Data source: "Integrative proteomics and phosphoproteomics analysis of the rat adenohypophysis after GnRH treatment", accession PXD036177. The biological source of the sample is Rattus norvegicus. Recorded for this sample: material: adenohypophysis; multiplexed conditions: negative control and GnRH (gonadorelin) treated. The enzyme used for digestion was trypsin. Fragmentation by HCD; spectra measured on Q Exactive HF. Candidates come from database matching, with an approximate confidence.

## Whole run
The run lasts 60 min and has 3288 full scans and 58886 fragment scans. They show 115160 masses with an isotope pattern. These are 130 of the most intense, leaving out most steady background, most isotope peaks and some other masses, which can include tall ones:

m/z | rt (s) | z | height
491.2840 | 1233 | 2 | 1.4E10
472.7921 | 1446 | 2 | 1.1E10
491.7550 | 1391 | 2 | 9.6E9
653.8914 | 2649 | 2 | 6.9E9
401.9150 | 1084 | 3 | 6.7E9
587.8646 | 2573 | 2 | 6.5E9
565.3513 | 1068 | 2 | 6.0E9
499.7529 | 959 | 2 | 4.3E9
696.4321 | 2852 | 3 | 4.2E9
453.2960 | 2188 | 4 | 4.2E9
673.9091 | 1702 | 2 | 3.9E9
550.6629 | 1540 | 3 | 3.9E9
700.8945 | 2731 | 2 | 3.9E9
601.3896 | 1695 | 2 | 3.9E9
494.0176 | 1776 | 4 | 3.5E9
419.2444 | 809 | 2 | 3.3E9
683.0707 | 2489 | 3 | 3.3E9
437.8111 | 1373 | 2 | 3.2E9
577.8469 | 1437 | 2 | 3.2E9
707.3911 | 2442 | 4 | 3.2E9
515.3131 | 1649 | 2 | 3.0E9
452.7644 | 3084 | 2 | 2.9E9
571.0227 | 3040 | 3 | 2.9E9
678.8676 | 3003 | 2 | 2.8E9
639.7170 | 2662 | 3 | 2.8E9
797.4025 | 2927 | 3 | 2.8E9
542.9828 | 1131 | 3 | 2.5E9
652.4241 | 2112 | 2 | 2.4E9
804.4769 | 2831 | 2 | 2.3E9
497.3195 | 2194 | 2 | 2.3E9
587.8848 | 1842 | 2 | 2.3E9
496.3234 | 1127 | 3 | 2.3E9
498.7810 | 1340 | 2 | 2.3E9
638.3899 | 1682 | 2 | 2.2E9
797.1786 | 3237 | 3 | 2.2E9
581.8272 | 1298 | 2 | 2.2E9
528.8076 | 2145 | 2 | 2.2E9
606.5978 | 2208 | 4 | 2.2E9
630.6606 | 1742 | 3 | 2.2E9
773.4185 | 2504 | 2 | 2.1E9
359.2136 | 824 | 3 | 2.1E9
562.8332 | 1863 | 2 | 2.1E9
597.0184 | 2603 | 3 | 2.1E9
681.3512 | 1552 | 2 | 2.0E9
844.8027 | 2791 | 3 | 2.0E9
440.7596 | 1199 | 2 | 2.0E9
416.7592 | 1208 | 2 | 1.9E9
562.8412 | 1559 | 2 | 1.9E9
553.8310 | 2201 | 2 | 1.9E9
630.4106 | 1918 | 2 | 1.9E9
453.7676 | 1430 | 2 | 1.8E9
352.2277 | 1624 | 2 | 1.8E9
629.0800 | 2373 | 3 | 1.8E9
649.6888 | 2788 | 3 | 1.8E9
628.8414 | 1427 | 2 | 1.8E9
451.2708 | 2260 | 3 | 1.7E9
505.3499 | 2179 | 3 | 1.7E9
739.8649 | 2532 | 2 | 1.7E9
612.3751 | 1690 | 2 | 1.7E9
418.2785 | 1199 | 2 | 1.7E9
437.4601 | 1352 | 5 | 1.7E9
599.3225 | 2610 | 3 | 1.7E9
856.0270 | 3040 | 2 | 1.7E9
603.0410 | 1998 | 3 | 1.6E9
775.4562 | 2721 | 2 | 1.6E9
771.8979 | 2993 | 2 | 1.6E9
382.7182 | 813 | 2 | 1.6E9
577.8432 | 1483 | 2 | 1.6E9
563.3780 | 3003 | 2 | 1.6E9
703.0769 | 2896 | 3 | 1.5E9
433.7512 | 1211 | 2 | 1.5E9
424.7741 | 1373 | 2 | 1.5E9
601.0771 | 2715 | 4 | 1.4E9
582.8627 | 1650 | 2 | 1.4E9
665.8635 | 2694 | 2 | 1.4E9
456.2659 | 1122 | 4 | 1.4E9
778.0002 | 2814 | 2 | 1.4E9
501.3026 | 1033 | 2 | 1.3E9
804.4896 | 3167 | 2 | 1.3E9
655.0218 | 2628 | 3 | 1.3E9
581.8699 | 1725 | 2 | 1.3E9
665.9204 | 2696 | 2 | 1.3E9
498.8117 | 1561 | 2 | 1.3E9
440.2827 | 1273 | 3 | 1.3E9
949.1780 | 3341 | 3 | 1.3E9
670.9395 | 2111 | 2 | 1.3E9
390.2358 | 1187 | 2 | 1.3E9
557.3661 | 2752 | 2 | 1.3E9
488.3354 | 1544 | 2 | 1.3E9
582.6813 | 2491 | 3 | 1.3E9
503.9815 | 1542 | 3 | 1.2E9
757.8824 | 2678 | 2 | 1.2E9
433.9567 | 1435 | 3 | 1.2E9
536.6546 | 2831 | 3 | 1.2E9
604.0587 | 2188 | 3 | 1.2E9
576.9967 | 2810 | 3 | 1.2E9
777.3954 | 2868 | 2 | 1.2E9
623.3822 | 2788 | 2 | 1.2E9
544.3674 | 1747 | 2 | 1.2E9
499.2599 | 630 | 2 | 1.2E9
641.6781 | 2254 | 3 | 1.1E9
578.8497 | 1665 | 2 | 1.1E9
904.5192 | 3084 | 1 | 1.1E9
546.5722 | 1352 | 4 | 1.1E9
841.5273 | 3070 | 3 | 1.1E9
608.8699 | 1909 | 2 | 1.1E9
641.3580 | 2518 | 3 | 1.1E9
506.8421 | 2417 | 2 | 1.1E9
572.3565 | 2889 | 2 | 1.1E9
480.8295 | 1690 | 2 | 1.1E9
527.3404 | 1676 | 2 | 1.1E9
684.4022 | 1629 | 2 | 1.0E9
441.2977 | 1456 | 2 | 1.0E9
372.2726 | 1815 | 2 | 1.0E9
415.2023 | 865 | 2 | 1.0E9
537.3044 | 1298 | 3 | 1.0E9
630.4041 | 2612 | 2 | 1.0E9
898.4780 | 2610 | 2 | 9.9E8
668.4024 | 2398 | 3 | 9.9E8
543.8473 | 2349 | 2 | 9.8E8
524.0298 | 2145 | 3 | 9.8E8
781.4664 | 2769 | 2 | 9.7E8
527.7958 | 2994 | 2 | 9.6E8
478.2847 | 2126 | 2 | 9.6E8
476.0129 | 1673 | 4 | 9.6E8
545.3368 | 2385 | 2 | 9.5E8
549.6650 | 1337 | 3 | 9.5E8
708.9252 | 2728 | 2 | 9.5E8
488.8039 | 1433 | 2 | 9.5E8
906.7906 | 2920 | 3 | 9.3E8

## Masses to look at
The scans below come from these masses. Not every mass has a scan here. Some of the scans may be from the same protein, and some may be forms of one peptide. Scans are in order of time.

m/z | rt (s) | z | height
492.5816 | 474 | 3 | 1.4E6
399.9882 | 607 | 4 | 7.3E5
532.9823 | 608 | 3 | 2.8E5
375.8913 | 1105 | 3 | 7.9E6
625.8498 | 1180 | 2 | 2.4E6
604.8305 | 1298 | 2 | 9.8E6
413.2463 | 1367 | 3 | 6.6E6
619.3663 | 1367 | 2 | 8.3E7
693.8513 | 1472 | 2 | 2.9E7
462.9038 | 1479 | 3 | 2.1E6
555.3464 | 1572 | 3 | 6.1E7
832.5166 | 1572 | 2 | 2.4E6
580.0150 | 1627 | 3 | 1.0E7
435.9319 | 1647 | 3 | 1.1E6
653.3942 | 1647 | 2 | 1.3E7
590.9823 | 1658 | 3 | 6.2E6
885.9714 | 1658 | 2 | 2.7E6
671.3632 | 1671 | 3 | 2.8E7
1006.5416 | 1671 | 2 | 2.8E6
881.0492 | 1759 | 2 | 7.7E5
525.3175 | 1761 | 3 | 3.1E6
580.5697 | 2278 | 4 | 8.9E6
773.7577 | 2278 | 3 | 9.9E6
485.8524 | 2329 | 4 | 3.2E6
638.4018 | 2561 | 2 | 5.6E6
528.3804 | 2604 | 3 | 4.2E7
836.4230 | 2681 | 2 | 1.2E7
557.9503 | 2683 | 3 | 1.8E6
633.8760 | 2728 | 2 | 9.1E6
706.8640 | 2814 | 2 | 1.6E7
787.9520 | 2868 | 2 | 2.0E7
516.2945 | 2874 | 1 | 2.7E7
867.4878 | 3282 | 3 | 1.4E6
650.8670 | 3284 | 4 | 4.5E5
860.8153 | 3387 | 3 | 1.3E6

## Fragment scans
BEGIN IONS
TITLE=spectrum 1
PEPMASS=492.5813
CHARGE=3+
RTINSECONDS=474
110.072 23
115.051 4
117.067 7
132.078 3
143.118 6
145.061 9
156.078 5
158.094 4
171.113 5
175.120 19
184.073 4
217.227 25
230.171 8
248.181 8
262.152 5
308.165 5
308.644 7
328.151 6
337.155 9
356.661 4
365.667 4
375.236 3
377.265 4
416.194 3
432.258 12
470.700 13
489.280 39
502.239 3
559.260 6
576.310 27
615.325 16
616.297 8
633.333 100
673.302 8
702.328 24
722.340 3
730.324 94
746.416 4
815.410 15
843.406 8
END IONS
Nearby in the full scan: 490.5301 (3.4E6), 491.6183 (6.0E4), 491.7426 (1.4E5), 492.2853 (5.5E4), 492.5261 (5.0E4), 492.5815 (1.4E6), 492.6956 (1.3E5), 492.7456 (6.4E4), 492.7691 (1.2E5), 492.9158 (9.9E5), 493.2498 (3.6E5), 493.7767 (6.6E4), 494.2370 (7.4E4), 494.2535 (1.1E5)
Candidate: unassigned

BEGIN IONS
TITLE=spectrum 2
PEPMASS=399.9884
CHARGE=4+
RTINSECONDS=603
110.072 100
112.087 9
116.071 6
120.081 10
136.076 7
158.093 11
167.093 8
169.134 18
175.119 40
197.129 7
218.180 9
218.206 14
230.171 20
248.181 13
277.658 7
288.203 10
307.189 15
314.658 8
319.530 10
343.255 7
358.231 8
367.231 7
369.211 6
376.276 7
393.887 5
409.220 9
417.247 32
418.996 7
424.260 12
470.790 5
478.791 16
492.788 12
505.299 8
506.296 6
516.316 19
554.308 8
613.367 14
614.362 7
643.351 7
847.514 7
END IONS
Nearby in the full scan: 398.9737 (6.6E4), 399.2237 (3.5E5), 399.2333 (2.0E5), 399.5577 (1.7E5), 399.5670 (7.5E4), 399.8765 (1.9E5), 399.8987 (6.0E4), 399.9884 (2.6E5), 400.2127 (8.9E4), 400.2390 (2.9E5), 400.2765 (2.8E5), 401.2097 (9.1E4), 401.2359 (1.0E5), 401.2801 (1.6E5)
Candidate: (tmt)-RVPAHGHPVIER
Match confidence: 90%
Source protein: Something about silencing protein 10 (Utp3, Q6AXX4)
Assignments: imm. H 110.072, y1 175.119, y3 417.247, tag ion 230.171, y4 516.316, int VP-CO 169.134, y5^2+ 307.189, y5 613.367, b7^2+ 492.788, b6^2+ 424.260, y1-NH3 158.093, imm. R-NH3 112.087, int VP 197.129, b6 847.514

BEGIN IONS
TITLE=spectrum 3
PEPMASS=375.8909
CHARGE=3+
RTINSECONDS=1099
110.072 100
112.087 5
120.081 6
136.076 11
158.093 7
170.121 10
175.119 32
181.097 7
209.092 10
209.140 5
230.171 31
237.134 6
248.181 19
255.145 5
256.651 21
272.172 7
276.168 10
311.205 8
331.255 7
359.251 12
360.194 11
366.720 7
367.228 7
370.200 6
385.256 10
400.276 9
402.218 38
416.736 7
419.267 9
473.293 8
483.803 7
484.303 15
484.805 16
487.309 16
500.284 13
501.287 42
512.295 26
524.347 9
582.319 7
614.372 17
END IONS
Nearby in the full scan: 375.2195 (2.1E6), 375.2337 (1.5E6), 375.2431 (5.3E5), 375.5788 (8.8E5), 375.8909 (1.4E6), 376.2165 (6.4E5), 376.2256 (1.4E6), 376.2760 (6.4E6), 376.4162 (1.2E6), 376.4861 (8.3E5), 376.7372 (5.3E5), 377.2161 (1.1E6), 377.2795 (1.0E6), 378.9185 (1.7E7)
Candidate: (tmt)-GDVIHVTR
Match confidence: 98%
Source protein: Rho guanine nucleotide exchange factor 7 (Arhgef7, O55043)
Assignments: imm. H 110.072, b3 501.287, b2 402.218, y1 175.119, tag ion 230.171, y4 512.295, y4^2+ 256.651, b4 614.372, y2 276.168, a3 473.293, y1-NH3 158.093, int HV 237.134, imm. R-NH3 112.087, int HV-CO 209.140

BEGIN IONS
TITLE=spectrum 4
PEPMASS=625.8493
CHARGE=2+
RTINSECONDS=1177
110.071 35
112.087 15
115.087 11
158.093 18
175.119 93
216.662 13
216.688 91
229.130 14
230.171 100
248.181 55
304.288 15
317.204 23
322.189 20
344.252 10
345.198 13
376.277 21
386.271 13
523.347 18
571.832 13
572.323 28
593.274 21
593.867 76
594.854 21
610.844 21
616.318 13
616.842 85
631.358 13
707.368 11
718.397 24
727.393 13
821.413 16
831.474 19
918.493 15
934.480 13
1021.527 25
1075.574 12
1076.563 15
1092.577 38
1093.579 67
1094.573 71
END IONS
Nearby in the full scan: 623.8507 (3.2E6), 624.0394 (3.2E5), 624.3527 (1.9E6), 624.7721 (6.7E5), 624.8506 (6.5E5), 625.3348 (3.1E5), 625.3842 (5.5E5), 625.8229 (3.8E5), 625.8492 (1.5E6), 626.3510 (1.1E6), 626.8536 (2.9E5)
Candidate: (tmt)-SLNSSISSAR
Match confidence: 99%
Source protein: Microtubule-associated protein 2 (Map2, P15146)
Assignments: tag ion 230.171, y1 175.119, prec-H2O^2+ 616.842, b5 718.397, b1 317.204, b6 831.474, y1-NH3 158.093, y8 821.413, imm. R-NH3 112.087, b9 1076.563, b7 918.493, y2-NH3 229.130, y9 934.480, b4 631.358, y7 707.368

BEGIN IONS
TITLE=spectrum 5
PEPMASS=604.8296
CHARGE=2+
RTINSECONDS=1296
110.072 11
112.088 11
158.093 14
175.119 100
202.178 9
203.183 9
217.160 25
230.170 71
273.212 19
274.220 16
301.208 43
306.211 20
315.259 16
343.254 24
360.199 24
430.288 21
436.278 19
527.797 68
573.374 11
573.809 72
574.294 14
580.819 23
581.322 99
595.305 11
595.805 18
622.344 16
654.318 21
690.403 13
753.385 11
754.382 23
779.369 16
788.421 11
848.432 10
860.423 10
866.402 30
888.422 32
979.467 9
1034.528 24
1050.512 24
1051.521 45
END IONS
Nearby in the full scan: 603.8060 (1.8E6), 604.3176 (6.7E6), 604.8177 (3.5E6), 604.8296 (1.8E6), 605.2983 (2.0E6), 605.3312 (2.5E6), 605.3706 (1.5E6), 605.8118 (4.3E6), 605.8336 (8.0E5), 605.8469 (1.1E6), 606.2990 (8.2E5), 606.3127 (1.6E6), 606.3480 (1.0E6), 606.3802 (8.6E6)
Candidate: (tmt)-ISPYTQDR
Match confidence: 95%
Source protein: Bifunctional 3'-phosphoadenosine 5'-phosphosulfate synthase 1 (Papss1, A0A0G2K0L0)
Assignments: y1 175.119, tag ion 230.170, y7 866.402, b7 1034.528, b1 343.254, b2 430.288, a1 315.259, y6 779.369, y1-NH3 158.093, b4 690.403, imm. R-NH3 112.088

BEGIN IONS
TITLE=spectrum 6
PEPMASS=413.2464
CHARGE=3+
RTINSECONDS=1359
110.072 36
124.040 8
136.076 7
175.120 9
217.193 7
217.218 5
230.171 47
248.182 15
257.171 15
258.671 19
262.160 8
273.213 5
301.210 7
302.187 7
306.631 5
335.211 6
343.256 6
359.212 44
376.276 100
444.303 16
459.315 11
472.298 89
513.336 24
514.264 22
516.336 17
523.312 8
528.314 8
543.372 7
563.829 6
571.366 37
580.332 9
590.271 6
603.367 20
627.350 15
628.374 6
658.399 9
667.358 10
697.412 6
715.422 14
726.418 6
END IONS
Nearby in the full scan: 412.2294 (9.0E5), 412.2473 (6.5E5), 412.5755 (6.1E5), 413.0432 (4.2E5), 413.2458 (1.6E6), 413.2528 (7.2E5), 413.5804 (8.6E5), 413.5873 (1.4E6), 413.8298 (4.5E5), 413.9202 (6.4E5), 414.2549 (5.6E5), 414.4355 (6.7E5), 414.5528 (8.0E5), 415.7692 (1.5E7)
Candidate: (tmt)-EIVSGM(ox)K(tmt)
Match confidence: 99%
Source protein: Rho GDP-dissociation inhibitor 1 (Arhgdia, Q5XI73)
Assignments: y1 376.276, b2 472.298, tag ion 230.171, b1 359.212, b3 571.366, y4-CH4SO 603.367, y3-CH4SO 516.336, a2 444.303, b5 715.422, y2-CH4SO 459.315, y3 580.332, b4 658.399, y2^2+ 262.160, y2 523.312, a3 543.372, b5-H2O 697.412

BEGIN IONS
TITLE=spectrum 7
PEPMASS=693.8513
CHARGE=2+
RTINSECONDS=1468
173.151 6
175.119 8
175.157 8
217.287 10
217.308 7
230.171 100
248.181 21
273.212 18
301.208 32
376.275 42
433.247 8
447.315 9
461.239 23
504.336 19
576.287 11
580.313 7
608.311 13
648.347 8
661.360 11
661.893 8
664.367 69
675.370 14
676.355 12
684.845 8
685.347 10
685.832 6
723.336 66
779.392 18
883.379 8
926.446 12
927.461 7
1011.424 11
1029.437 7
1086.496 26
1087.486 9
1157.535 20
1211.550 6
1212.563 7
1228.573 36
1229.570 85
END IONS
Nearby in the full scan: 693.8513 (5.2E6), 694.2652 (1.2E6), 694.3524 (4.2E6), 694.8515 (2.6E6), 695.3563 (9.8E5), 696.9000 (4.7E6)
Candidate: (tmt)-AC(cam)FDC(cam)GAK(tmt)
Match confidence: 99%
Source protein: ADP-ribosylation factor GTPase-activating protein 2 (Arfgap2, Q3MID3)
Assignments: tag ion 230.171, y4 664.367, b4 723.336, y1 376.275, b1 301.208, y7 1086.496, b2 461.239, y3 504.336, y5 779.392, a1 273.212, b3 608.311, b7 1011.424, prec-H2O^2+ M+1 685.347, y2 447.315, prec-H2O^2+ 684.845, a2 433.247, a3 580.313

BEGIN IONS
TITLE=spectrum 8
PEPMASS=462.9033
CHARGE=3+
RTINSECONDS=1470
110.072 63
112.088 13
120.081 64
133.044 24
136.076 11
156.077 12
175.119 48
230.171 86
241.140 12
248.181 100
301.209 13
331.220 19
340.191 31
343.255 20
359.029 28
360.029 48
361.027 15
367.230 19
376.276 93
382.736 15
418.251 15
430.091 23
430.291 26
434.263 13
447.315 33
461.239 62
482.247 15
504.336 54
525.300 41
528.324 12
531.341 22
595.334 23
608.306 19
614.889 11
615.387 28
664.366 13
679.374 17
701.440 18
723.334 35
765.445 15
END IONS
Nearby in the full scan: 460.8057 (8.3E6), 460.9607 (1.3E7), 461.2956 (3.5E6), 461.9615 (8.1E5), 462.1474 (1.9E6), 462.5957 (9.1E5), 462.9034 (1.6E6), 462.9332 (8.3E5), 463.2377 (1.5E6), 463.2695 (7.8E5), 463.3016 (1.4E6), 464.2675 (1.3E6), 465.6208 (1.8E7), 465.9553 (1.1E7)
Same neutral mass as scan 7, at another charge and at about the same time. Recurring here: scan 7's b1, b2, b3, b4, y1, y2, y3 and y4.
Candidate: (tmt)-AC(cam)FDC(cam)GAK(tmt)
Match confidence: 99%
Source protein: ADP-ribosylation factor GTPase-activating protein 2 (Arfgap2, Q3MID3)
Assignments: y1 376.276, tag ion 230.171, imm. F 120.081, b2 461.239, y3 504.336, b4 723.334, y2 447.315, y2-NH3 430.291, imm. C(cam) 133.044, b3 608.306, y4 664.366, b1 301.209

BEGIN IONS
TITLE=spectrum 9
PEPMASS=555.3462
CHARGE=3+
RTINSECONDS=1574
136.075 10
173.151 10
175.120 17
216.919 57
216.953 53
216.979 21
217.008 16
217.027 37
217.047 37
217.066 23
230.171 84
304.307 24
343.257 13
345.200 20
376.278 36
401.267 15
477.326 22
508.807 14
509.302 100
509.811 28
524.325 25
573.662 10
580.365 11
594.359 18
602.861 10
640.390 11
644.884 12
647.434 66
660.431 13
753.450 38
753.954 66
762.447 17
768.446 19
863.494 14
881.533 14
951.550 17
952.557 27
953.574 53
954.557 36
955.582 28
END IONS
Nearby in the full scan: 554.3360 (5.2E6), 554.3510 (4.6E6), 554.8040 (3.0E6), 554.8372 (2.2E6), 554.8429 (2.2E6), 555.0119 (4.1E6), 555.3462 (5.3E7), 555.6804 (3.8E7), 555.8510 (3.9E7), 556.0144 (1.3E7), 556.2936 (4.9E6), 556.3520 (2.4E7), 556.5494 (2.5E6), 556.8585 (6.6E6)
Candidate: (tmt)-DK(tmt)VTDGITK(tmt)
Match confidence: 99%
Source protein: Microtubule-associated protein 2 (Map2, P15146)
Assignments: b5^2+ 509.302, tag ion 230.171, y4 647.434, y1 376.278, y2 477.326, b1 345.200, b7^2+ 594.359, b3^2+ 401.267, b8^2+ 644.884

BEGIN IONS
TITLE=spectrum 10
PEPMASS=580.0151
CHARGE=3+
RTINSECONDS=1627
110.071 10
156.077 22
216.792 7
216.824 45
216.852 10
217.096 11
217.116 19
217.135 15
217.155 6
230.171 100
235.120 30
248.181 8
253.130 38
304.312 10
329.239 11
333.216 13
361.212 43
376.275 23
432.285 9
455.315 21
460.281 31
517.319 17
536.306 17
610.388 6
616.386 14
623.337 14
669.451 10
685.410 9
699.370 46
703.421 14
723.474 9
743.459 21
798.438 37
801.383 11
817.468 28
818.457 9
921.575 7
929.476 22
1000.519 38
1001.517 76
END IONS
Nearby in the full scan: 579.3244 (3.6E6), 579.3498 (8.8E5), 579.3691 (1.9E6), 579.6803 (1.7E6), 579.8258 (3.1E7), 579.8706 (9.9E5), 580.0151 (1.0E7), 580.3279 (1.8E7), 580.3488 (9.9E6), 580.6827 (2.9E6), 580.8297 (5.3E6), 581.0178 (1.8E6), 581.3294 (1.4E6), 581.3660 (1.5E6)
Candidate: (tmt)-VTSVSNPTIK(tmt)PH
Match confidence: 99%
Source protein: Rho guanine nucleotide exchange factor 7 (Arhgef7, O55043)
Assignments: tag ion 230.171, y2 253.130, y2-H2O 235.120, b6 817.468, y1 156.077, b10^2+ 743.459, b3 517.319, b5 703.421, b4 616.386, b1 329.239, imm. H 110.071, int PTIK(tmt) 669.451, b5-H2O 685.410, y4 723.474, y6 921.575, y3 610.388

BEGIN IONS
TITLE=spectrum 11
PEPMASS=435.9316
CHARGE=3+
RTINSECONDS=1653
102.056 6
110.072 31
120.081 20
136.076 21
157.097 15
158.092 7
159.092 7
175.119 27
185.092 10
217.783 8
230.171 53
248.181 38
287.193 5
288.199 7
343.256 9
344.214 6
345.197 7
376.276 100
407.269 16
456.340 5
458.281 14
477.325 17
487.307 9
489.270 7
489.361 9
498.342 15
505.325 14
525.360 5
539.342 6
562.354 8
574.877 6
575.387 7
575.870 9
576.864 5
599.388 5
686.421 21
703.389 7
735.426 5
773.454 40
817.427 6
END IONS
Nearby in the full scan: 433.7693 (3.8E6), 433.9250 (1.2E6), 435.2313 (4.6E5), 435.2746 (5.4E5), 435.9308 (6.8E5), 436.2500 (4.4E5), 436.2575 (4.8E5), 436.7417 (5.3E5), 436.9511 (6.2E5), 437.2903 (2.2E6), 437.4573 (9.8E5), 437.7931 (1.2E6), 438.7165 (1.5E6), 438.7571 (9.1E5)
Candidate: (tmt)-IGSTDNIK(tmt)
Match confidence: 98%
Source protein: Microtubule-associated protein 2 (Map2, P15146)
Assignments: y1 376.276, tag ion 230.171, y2 489.361, b1 343.256, b3 487.307, b5 703.389, b6 817.427

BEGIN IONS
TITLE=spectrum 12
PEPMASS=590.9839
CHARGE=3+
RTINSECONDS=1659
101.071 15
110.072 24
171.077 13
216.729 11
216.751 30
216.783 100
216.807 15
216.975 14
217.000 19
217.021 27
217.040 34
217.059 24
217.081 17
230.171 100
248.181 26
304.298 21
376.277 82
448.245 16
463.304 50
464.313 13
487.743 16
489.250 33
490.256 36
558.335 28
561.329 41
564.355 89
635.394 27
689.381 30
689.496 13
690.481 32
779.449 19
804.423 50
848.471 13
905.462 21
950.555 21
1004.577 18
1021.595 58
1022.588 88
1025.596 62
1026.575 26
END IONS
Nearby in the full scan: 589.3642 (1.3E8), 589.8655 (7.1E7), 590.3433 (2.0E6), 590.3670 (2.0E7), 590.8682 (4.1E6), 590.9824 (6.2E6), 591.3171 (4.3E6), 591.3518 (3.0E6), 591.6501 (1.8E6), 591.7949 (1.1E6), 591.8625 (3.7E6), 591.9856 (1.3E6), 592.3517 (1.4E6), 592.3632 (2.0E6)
Candidate: (tmt)-MSLQDTSGSATSK(tmt)
Match confidence: 99%
Source protein: Microtubule-associated protein 2 (Map2, P15146)
Assignments: tag ion 230.171, y3 564.355, y1 376.277, b5 804.423, y2 463.304, b3 561.329, b4 689.381, y4 635.394, b6 905.462, y6 779.449, b2 448.245, imm. Q 101.071, y7-H2O 848.471

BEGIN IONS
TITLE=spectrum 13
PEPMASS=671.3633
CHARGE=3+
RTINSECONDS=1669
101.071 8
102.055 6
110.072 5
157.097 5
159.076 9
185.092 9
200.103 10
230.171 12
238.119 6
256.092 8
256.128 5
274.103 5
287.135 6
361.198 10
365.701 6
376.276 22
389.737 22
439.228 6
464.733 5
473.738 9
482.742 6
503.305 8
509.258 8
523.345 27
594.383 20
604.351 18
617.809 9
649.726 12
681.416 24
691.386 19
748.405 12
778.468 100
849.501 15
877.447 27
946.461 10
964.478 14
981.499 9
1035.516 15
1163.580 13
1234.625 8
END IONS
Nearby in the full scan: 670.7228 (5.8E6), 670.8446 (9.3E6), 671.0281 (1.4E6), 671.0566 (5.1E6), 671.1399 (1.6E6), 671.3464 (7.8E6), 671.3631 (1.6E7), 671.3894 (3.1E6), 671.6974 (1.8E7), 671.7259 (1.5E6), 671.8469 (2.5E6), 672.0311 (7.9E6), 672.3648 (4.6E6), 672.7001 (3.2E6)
Candidate: (tmt)-TTATSGESAQAPSAFK(tmt)
Match confidence: 99%
Source protein: Microtubule-associated protein 2 (Map2, P15146)
Assignments: y5 778.468, y2 523.345, b7 877.447, y4 681.416, y5^2+ 389.737, y1 376.276, y3 594.383, b5 691.386, b4 604.351, y6 849.501, b9 1035.516, b8 964.478, b10 1163.580, tag ion 230.171, b6 748.405, int AQ 200.103, b8-H2O 946.461, int SA 159.076, int PS 185.092, int SGE-H2O 256.092, b3 503.305, imm. Q 101.071, imm. E 102.055, int APS-H2O 238.119, int SAQ 287.135, int SGE 274.103, int APS 256.128, int PS-CO 157.097

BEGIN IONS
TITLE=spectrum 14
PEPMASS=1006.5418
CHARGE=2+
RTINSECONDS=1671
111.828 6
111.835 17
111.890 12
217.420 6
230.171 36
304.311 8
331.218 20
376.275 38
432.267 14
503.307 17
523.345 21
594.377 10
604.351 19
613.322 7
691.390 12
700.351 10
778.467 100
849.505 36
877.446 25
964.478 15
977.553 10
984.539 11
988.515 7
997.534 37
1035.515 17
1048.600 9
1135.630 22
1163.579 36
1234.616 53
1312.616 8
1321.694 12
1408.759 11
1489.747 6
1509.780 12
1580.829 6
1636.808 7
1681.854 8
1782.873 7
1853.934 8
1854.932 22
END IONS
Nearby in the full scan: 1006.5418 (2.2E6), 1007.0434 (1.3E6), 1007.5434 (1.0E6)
The same neutral mass as scan 13, at another charge and at about the same time. The peaks in common include scan 13's b8, b9, b10, y1, y2, y3, y5 and y6.
Candidate: (tmt)-TTATSGESAQAPSAFK(tmt)
Match confidence: 99%
Source protein: Microtubule-associated protein 2 (Map2, P15146)
Assignments: y5 778.467, b11 1234.616, y1 376.275, prec-H2O^2+ 997.534, y6 849.505, tag ion 230.171, b10 1163.579, b7 877.446, y9 1135.630, y2 523.345, b1 331.218, b4 604.351, b3 503.307, b9 1035.515, b8 964.478, b2 432.267, y11 1321.694, b5 691.390, y13 1509.780, y7 977.553, y3 594.377, y8 1048.600, y15 1681.854, b15 1636.808, y14 1580.829, b14 1489.747

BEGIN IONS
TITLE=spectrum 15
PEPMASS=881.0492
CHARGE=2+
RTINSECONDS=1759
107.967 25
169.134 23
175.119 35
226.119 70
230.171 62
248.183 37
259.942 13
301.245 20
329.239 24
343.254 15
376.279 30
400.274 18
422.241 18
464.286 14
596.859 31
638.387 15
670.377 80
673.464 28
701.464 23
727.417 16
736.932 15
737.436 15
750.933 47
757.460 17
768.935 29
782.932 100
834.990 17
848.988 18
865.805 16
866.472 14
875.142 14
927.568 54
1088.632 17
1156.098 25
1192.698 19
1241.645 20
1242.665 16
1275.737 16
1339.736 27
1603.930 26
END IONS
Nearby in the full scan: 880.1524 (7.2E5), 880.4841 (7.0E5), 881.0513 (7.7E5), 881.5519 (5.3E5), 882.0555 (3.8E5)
Candidate: not identified

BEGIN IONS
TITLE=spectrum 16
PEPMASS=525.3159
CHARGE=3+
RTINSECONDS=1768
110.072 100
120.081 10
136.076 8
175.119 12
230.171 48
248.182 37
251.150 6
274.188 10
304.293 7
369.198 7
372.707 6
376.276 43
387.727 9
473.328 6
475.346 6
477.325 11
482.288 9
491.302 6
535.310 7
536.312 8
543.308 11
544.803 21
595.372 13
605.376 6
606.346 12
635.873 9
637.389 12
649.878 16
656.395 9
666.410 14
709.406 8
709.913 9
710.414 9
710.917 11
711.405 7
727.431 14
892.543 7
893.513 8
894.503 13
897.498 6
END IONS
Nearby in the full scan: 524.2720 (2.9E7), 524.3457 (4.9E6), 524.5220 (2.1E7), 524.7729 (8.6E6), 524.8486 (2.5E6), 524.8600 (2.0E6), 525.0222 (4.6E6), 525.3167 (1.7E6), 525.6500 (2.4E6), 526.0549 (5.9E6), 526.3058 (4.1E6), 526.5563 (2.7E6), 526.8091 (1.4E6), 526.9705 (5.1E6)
Candidate: (tmt)-QANIALEQTK(tmt)
Match confidence: 99%
Source protein: Serine/threonine-protein kinase 32A (Stk32a, D3ZD18)
Assignments: tag ion 230.171, y1 376.276, b5 727.431, y2 477.325, b3 543.308, b4 656.395, b5-NH3 710.414, y3 605.376

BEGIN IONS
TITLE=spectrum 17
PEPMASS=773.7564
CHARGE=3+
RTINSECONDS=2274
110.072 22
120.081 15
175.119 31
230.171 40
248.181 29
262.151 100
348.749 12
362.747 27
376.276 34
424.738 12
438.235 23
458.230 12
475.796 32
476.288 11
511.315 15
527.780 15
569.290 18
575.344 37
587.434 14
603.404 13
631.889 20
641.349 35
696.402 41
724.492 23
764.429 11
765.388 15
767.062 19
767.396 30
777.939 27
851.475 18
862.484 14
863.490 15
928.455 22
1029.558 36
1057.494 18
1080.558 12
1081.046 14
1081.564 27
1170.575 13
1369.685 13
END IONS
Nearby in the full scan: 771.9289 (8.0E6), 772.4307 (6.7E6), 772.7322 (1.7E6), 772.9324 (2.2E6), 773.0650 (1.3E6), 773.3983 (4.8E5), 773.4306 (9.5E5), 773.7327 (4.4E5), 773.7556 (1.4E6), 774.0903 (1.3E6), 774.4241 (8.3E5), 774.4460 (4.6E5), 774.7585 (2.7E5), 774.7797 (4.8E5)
Candidate: (tmt)-K(tmt)HPEAQLEYFIQDSR
Match confidence: 99%
Source protein: Acyl-CoA synthetase family member 3 (Acsf3, D3ZUX7)
Assignments: y2 262.151, b8^2+ 696.402, tag ion 230.171, b6^2+ 575.344, b13^2+ 1029.558, b4^2+ 475.796, y1 175.119, b9^2+ 777.939, b2^2+ 362.747, b2 724.492, y7 928.455, imm. H 110.072, b7^2+ 631.889, b10^2+ 851.475, y8 1057.494, b5^2+ 511.315, y6 765.388, imm. F 120.081, b1 587.434, y9 1170.575, y11 1369.685

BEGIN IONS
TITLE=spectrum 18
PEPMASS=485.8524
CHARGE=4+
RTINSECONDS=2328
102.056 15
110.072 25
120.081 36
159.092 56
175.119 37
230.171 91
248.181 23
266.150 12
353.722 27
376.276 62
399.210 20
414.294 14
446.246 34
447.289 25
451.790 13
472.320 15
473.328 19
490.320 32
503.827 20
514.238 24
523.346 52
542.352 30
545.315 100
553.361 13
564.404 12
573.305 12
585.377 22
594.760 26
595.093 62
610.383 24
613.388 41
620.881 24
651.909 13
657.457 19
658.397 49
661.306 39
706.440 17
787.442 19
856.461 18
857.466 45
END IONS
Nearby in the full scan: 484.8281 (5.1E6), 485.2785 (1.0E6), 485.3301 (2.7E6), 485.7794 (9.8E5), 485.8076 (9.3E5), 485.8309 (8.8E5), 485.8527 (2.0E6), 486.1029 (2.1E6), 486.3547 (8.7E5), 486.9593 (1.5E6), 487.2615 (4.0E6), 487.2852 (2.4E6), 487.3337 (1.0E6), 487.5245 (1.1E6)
Candidate: (tmt)-K(tmt)LILK(tmt)PAIK(tmt)
Match confidence: 90%
Source protein: Microtubule-associated protein 2 (Map2, P15146)
Assignments: tag ion 230.171, y1 376.276, y4 657.457, y7^3+ 414.294, y6^2+ 564.404

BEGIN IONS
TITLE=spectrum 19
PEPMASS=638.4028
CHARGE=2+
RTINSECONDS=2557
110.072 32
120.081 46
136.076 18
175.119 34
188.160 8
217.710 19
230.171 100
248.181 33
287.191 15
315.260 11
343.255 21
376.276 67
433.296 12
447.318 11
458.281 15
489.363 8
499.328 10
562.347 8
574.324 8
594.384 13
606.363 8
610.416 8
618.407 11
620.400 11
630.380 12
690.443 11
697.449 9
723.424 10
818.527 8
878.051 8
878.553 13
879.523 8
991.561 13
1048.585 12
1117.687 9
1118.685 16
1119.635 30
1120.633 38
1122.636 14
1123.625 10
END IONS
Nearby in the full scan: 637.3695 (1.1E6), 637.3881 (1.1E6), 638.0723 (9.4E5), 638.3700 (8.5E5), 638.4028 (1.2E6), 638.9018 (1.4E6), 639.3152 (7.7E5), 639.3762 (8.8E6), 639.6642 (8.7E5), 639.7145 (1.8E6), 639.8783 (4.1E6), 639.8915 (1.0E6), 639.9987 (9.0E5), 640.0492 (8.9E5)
Candidate: (tmt)-LDTVLEK(tmt)
Match confidence: 40%
Source protein: Microtubule-associated protein 2 (Map2, P15146), if the peptide is right
Assignments: tag ion 230.171, y1 376.276, b1 343.255, b2 458.281, y3 618.407, a1 315.260, y5 818.527

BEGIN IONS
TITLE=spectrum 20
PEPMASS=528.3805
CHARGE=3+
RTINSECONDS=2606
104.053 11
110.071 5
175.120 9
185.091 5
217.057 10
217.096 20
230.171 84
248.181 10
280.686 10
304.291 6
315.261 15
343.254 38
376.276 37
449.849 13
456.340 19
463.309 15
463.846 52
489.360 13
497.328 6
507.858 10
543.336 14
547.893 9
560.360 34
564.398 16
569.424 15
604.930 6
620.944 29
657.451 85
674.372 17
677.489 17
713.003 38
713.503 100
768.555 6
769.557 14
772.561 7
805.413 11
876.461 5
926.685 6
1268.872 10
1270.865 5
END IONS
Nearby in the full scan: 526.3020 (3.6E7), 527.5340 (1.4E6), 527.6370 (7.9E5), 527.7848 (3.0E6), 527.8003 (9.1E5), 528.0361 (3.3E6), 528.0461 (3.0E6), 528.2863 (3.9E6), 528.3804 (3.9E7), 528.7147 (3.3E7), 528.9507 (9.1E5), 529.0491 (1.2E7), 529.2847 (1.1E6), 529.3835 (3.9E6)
Compared with scan 18, this peptide measures about 357.26 Da lighter. The peaks in common include scan 18's y1, y4 and y6^2+.
Candidate: (tmt)-LILK(tmt)PAIK(tmt)
Match confidence: 99%
Source protein: Microtubule-associated protein 2 (Map2, P15146)
Assignments: y4 657.451, tag ion 230.171, b4^2+ 463.846, b1 343.254, y1 376.276, y7^2+ 620.944, b2 456.340, y6^2+ 564.398, a1 315.261, b3 569.424, y2 489.360, y5^2+ 507.858, b6^2+ 547.893, b4 926.685
Likely also present: (tmt)-ALEMMAGQTTDAVPSK(tmt), 4+, precursor 527.79. Ions: y2 463.309, b3 543.336, y3 560.360, b4 674.372, b5 805.413

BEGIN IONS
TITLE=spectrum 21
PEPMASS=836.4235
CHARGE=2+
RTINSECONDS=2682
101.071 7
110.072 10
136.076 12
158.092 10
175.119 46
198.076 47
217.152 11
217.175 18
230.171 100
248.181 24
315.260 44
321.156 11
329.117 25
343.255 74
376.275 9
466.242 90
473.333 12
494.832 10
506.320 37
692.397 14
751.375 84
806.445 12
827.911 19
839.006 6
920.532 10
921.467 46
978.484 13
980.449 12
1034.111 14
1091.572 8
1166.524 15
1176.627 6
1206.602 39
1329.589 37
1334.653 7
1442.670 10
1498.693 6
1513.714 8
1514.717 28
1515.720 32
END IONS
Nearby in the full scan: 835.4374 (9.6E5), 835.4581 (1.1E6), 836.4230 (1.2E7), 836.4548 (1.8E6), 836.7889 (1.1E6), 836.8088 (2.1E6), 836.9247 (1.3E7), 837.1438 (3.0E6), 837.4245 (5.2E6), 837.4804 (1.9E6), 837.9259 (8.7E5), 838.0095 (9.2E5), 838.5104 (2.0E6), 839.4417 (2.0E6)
Candidate: (tmt)-IYWNDGLDQYR
Match confidence: 99%
Source protein: Bifunctional 3'-phosphoadenosine 5'-phosphosulfate synthase 1 (Papss1, A0A0G2K0L0)
Assignments: tag ion 230.171, y3 466.242, y6 751.375, b1 343.255, b5 921.467, y1 175.119, a1 315.260, b8 1206.602, y10 1329.589, b2 506.320, prec-NH3^2+ 827.911, y9 1166.524, b3 692.397, b6 978.484, imm. Y 136.076, y8 980.449, b4 806.445, y2-NH3 321.156, y1-NH3 158.092, b7 1091.572, b9 1334.653, imm. Q 101.071

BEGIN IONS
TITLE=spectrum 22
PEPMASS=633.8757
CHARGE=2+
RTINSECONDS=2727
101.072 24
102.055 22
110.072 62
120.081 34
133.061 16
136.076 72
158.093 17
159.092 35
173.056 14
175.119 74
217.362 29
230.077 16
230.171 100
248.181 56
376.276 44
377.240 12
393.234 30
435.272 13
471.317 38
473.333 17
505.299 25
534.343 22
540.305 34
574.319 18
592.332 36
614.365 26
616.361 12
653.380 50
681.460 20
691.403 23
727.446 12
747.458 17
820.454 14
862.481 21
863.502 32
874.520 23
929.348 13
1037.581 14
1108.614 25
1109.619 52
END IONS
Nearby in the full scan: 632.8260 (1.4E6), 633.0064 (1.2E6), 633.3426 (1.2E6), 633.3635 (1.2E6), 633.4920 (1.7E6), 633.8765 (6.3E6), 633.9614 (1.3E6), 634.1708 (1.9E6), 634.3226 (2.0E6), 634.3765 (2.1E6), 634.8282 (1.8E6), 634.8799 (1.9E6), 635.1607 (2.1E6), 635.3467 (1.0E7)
Candidate: (tmt)-YFLPIQTR
Match confidence: 99%
Source protein: Thioesterase superfamily member 7 (Them7, A0A0G2JYZ9)
Assignments: tag ion 230.171, y1 175.119, imm. Y 136.076, b3 653.380, b2 540.305, imm. F 120.081, b1 393.234, y5 614.365, imm. Q 101.072, y7 874.520, y1-NH3 158.093, y6 727.446

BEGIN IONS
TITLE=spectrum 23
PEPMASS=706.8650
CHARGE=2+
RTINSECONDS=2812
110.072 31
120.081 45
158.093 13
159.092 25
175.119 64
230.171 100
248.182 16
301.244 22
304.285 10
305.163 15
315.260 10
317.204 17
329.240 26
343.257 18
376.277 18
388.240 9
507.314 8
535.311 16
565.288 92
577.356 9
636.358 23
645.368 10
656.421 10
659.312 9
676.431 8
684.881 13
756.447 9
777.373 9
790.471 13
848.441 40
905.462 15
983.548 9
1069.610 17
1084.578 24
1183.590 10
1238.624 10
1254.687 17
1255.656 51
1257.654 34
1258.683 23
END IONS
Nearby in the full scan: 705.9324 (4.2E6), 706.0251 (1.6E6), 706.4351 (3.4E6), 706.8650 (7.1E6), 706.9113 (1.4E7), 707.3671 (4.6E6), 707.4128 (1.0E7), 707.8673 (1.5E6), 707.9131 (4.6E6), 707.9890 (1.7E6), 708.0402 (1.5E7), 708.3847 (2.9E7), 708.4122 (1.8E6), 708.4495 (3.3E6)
Candidate: (tmt)-SAFTPDGWFR
Match confidence: 99%
Source protein: Acyl-CoA synthetase family member 3 (Acsf3, D3ZUX7)
Assignments: tag ion 230.171, y4 565.288, y1 175.119, imm. F 120.081, b6 848.441, imm. W 159.092, b4 636.358, b1 317.204, b3 535.311, b7 905.462, y2-NH3 305.163, y1-NH3 158.093, b9 1238.624, b2 388.240, y6 777.373, a3 507.314

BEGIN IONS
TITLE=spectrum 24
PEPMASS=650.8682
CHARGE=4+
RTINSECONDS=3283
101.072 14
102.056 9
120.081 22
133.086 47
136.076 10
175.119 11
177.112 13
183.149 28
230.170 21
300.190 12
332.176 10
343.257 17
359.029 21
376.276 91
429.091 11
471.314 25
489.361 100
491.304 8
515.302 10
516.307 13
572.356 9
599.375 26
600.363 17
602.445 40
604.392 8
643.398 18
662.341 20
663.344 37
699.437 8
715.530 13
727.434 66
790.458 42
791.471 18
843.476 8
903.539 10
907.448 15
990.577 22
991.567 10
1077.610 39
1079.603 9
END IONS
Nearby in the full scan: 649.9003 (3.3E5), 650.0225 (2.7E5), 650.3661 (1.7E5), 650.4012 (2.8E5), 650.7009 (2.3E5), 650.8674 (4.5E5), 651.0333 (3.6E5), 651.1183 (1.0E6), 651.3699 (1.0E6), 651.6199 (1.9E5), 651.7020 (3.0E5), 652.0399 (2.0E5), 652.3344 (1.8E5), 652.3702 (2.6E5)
Candidate: (tmt)-LQQQPGC(cam)TAEETLEALILK(tmt)
Match confidence: 90%
Source protein: DNA-directed RNA polymerase subunit (Polr3a, A0ABK0KWI8)
Assignments: y2 489.361, y1 376.276, b4 727.434, y3 602.445, b3 599.375, b2 471.314, tag ion 230.170, b1 343.257, imm. Q 101.072, y4 715.530, imm. E 102.056, a4 699.437

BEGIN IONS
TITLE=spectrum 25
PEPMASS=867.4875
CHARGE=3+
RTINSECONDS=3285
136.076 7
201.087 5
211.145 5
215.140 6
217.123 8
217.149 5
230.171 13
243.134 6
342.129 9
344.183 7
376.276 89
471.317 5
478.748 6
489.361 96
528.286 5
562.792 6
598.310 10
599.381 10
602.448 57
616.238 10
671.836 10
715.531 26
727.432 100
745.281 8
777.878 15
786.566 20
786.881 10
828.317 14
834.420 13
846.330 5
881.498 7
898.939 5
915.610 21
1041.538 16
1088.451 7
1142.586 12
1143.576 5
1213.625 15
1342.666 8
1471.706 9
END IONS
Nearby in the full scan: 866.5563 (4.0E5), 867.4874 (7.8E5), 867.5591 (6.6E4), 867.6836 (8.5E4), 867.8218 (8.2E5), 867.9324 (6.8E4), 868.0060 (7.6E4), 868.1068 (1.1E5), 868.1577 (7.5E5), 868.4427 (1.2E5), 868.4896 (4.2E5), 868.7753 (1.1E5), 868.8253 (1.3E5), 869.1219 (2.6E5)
Same neutral mass as scan 24, at another charge and at about the same time. Shared peaks include scan 24's b2, b4, y1, y2, y3 and y4.
Candidate: (tmt)-LQQQPGC(cam)TAEETLEALILK(tmt)
Match confidence: 99%
Source protein: DNA-directed RNA polymerase subunit (Polr3a, A0ABK0KWI8)
Assignments: b4 727.432, y2 489.361, y1 376.276, y3 602.448, y4 715.531, y6 915.610, y5 786.566, b7 1041.538, b9 1213.625, tag ion 230.171, b8 1142.586, int PGC(cam)TAE 616.238, b11 1471.706, b10 1342.666, int ETL 344.183, b6 881.498, int LE 243.134, int TL 215.140, int AE 201.087, b2 471.317

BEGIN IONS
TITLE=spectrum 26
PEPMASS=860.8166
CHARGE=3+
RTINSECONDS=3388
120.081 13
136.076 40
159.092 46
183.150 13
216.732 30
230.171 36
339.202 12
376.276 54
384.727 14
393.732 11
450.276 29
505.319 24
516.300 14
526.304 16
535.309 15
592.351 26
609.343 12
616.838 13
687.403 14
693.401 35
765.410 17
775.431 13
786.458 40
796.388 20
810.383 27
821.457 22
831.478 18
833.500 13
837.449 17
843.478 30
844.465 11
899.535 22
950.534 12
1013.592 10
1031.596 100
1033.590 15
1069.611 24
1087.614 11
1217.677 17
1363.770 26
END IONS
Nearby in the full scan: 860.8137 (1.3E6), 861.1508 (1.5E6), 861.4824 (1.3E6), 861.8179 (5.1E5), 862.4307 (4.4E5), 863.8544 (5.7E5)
Candidate: (tmt)-ELQSVLSTYLWPLQTSEK(tmt)
Match confidence: 99%
Source protein: Rho guanine nucleotide exchange factor 7 (Arhgef7, O55043)
Assignments: y7 1031.596, y1 376.276, imm. W 159.092, imm. Y 136.076, b5 786.458, tag ion 230.171, y4 693.401, y3 592.351, b10 1363.770, b8-H2O 1069.611, y2 505.319, y5 821.457, b6 899.535, y8 1217.677, y7^2+ 516.300, int PLQ 339.202, y8^2+ 609.343, b8 1087.614, y7-H2O 1013.592

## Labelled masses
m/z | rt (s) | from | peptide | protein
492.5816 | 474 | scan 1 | unknown | -
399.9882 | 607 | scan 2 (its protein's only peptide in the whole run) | (tmt)-RVPAHGHPVIER | Utp3 (rests on one peptide)
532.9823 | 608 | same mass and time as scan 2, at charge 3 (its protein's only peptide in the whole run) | (tmt)-RVPAHGHPVIER | Utp3 (rests on one peptide)
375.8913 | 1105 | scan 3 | (tmt)-GDVIHVTR | Arhgef7
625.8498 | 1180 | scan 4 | (tmt)-SLNSSISSAR | Map2
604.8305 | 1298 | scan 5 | (tmt)-ISPYTQDR | Papss1
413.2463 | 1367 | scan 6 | (tmt)-EIVSGM(ox)K(tmt) | Arhgdia
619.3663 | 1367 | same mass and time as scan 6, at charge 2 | (tmt)-EIVSGM(ox)K(tmt) | Arhgdia
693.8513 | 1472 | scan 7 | (tmt)-AC(cam)FDC(cam)GAK(tmt) | Arfgap2
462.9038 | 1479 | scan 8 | (tmt)-AC(cam)FDC(cam)GAK(tmt) | Arfgap2
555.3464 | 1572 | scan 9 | (tmt)-DK(tmt)VTDGITK(tmt) | Map2
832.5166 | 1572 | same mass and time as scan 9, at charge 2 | (tmt)-DK(tmt)VTDGITK(tmt) | Map2
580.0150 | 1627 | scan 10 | (tmt)-VTSVSNPTIK(tmt)PH | Arhgef7
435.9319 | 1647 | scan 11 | (tmt)-IGSTDNIK(tmt) | Map2
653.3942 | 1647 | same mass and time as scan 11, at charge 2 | (tmt)-IGSTDNIK(tmt) | Map2
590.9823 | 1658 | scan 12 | (tmt)-MSLQDTSGSATSK(tmt) | Map2
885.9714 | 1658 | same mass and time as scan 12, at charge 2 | (tmt)-MSLQDTSGSATSK(tmt) | Map2
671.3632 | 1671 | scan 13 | (tmt)-TTATSGESAQAPSAFK(tmt) | Map2
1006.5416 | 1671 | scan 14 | (tmt)-TTATSGESAQAPSAFK(tmt) | Map2
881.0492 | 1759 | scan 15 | unknown | -
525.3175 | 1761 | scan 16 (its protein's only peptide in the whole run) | (tmt)-QANIALEQTK(tmt) | Stk32a (rests on one peptide)
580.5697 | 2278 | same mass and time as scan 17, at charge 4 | (tmt)-K(tmt)HPEAQLEYFIQDSR | Acsf3
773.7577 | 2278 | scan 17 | (tmt)-K(tmt)HPEAQLEYFIQDSR | Acsf3
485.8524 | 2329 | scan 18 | (tmt)-K(tmt)LILK(tmt)PAIK(tmt) | Map2
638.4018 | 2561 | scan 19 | (tmt)-LDTVLEK(tmt) (only a guess) | Map2, if the peptide is right
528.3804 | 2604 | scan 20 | (tmt)-LILK(tmt)PAIK(tmt) | Map2
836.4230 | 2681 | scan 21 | (tmt)-IYWNDGLDQYR | Papss1
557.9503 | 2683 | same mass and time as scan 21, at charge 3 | (tmt)-IYWNDGLDQYR | Papss1
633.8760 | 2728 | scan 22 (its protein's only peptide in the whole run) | (tmt)-YFLPIQTR | Them7 (rests on one peptide)
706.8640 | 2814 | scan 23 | (tmt)-SAFTPDGWFR | Acsf3
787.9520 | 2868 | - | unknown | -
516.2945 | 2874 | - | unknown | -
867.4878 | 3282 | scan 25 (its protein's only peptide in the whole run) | (tmt)-LQQQPGC(cam)TAEETLEALILK(tmt) | Polr3a (rests on one peptide)
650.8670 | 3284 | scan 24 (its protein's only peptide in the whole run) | (tmt)-LQQQPGC(cam)TAEETLEALILK(tmt) | Polr3a (rests on one peptide)
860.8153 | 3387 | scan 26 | (tmt)-ELQSVLSTYLWPLQTSEK(tmt) | Arhgef7

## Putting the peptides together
- Scans 3, 10 and 26: 3 peptides of Rho guanine nucleotide exchange factor 7 (Arhgef7, O55043). These scans cover residues 30-37, 111-128 and 401-412 of its 646 residues.
- Scans 4, 9, 11, 12, 13, 14, 18 and 20: 7 peptides of Microtubule-associated protein 2 (Map2, P15146). These scans cover residues 352-364, 1491-1499, 1513-1528, 1532-1540, 1571-1580 and 1680-1687 of its 1861 residues. Scan 19 may belong here too.
- Scans 5 and 21: 2 peptides of Bifunctional 3'-phosphoadenosine 5'-phosphosulfate synthase 1 (Papss1, A0A0G2K0L0). These scans cover residues 132-139 and 387-397 of its 624 residues.
- Scans 17 and 23: 2 peptides of Acyl-CoA synthetase family member 3 (Acsf3, D3ZUX7). These scans cover residues 211-225 and 526-535 of its 666 residues.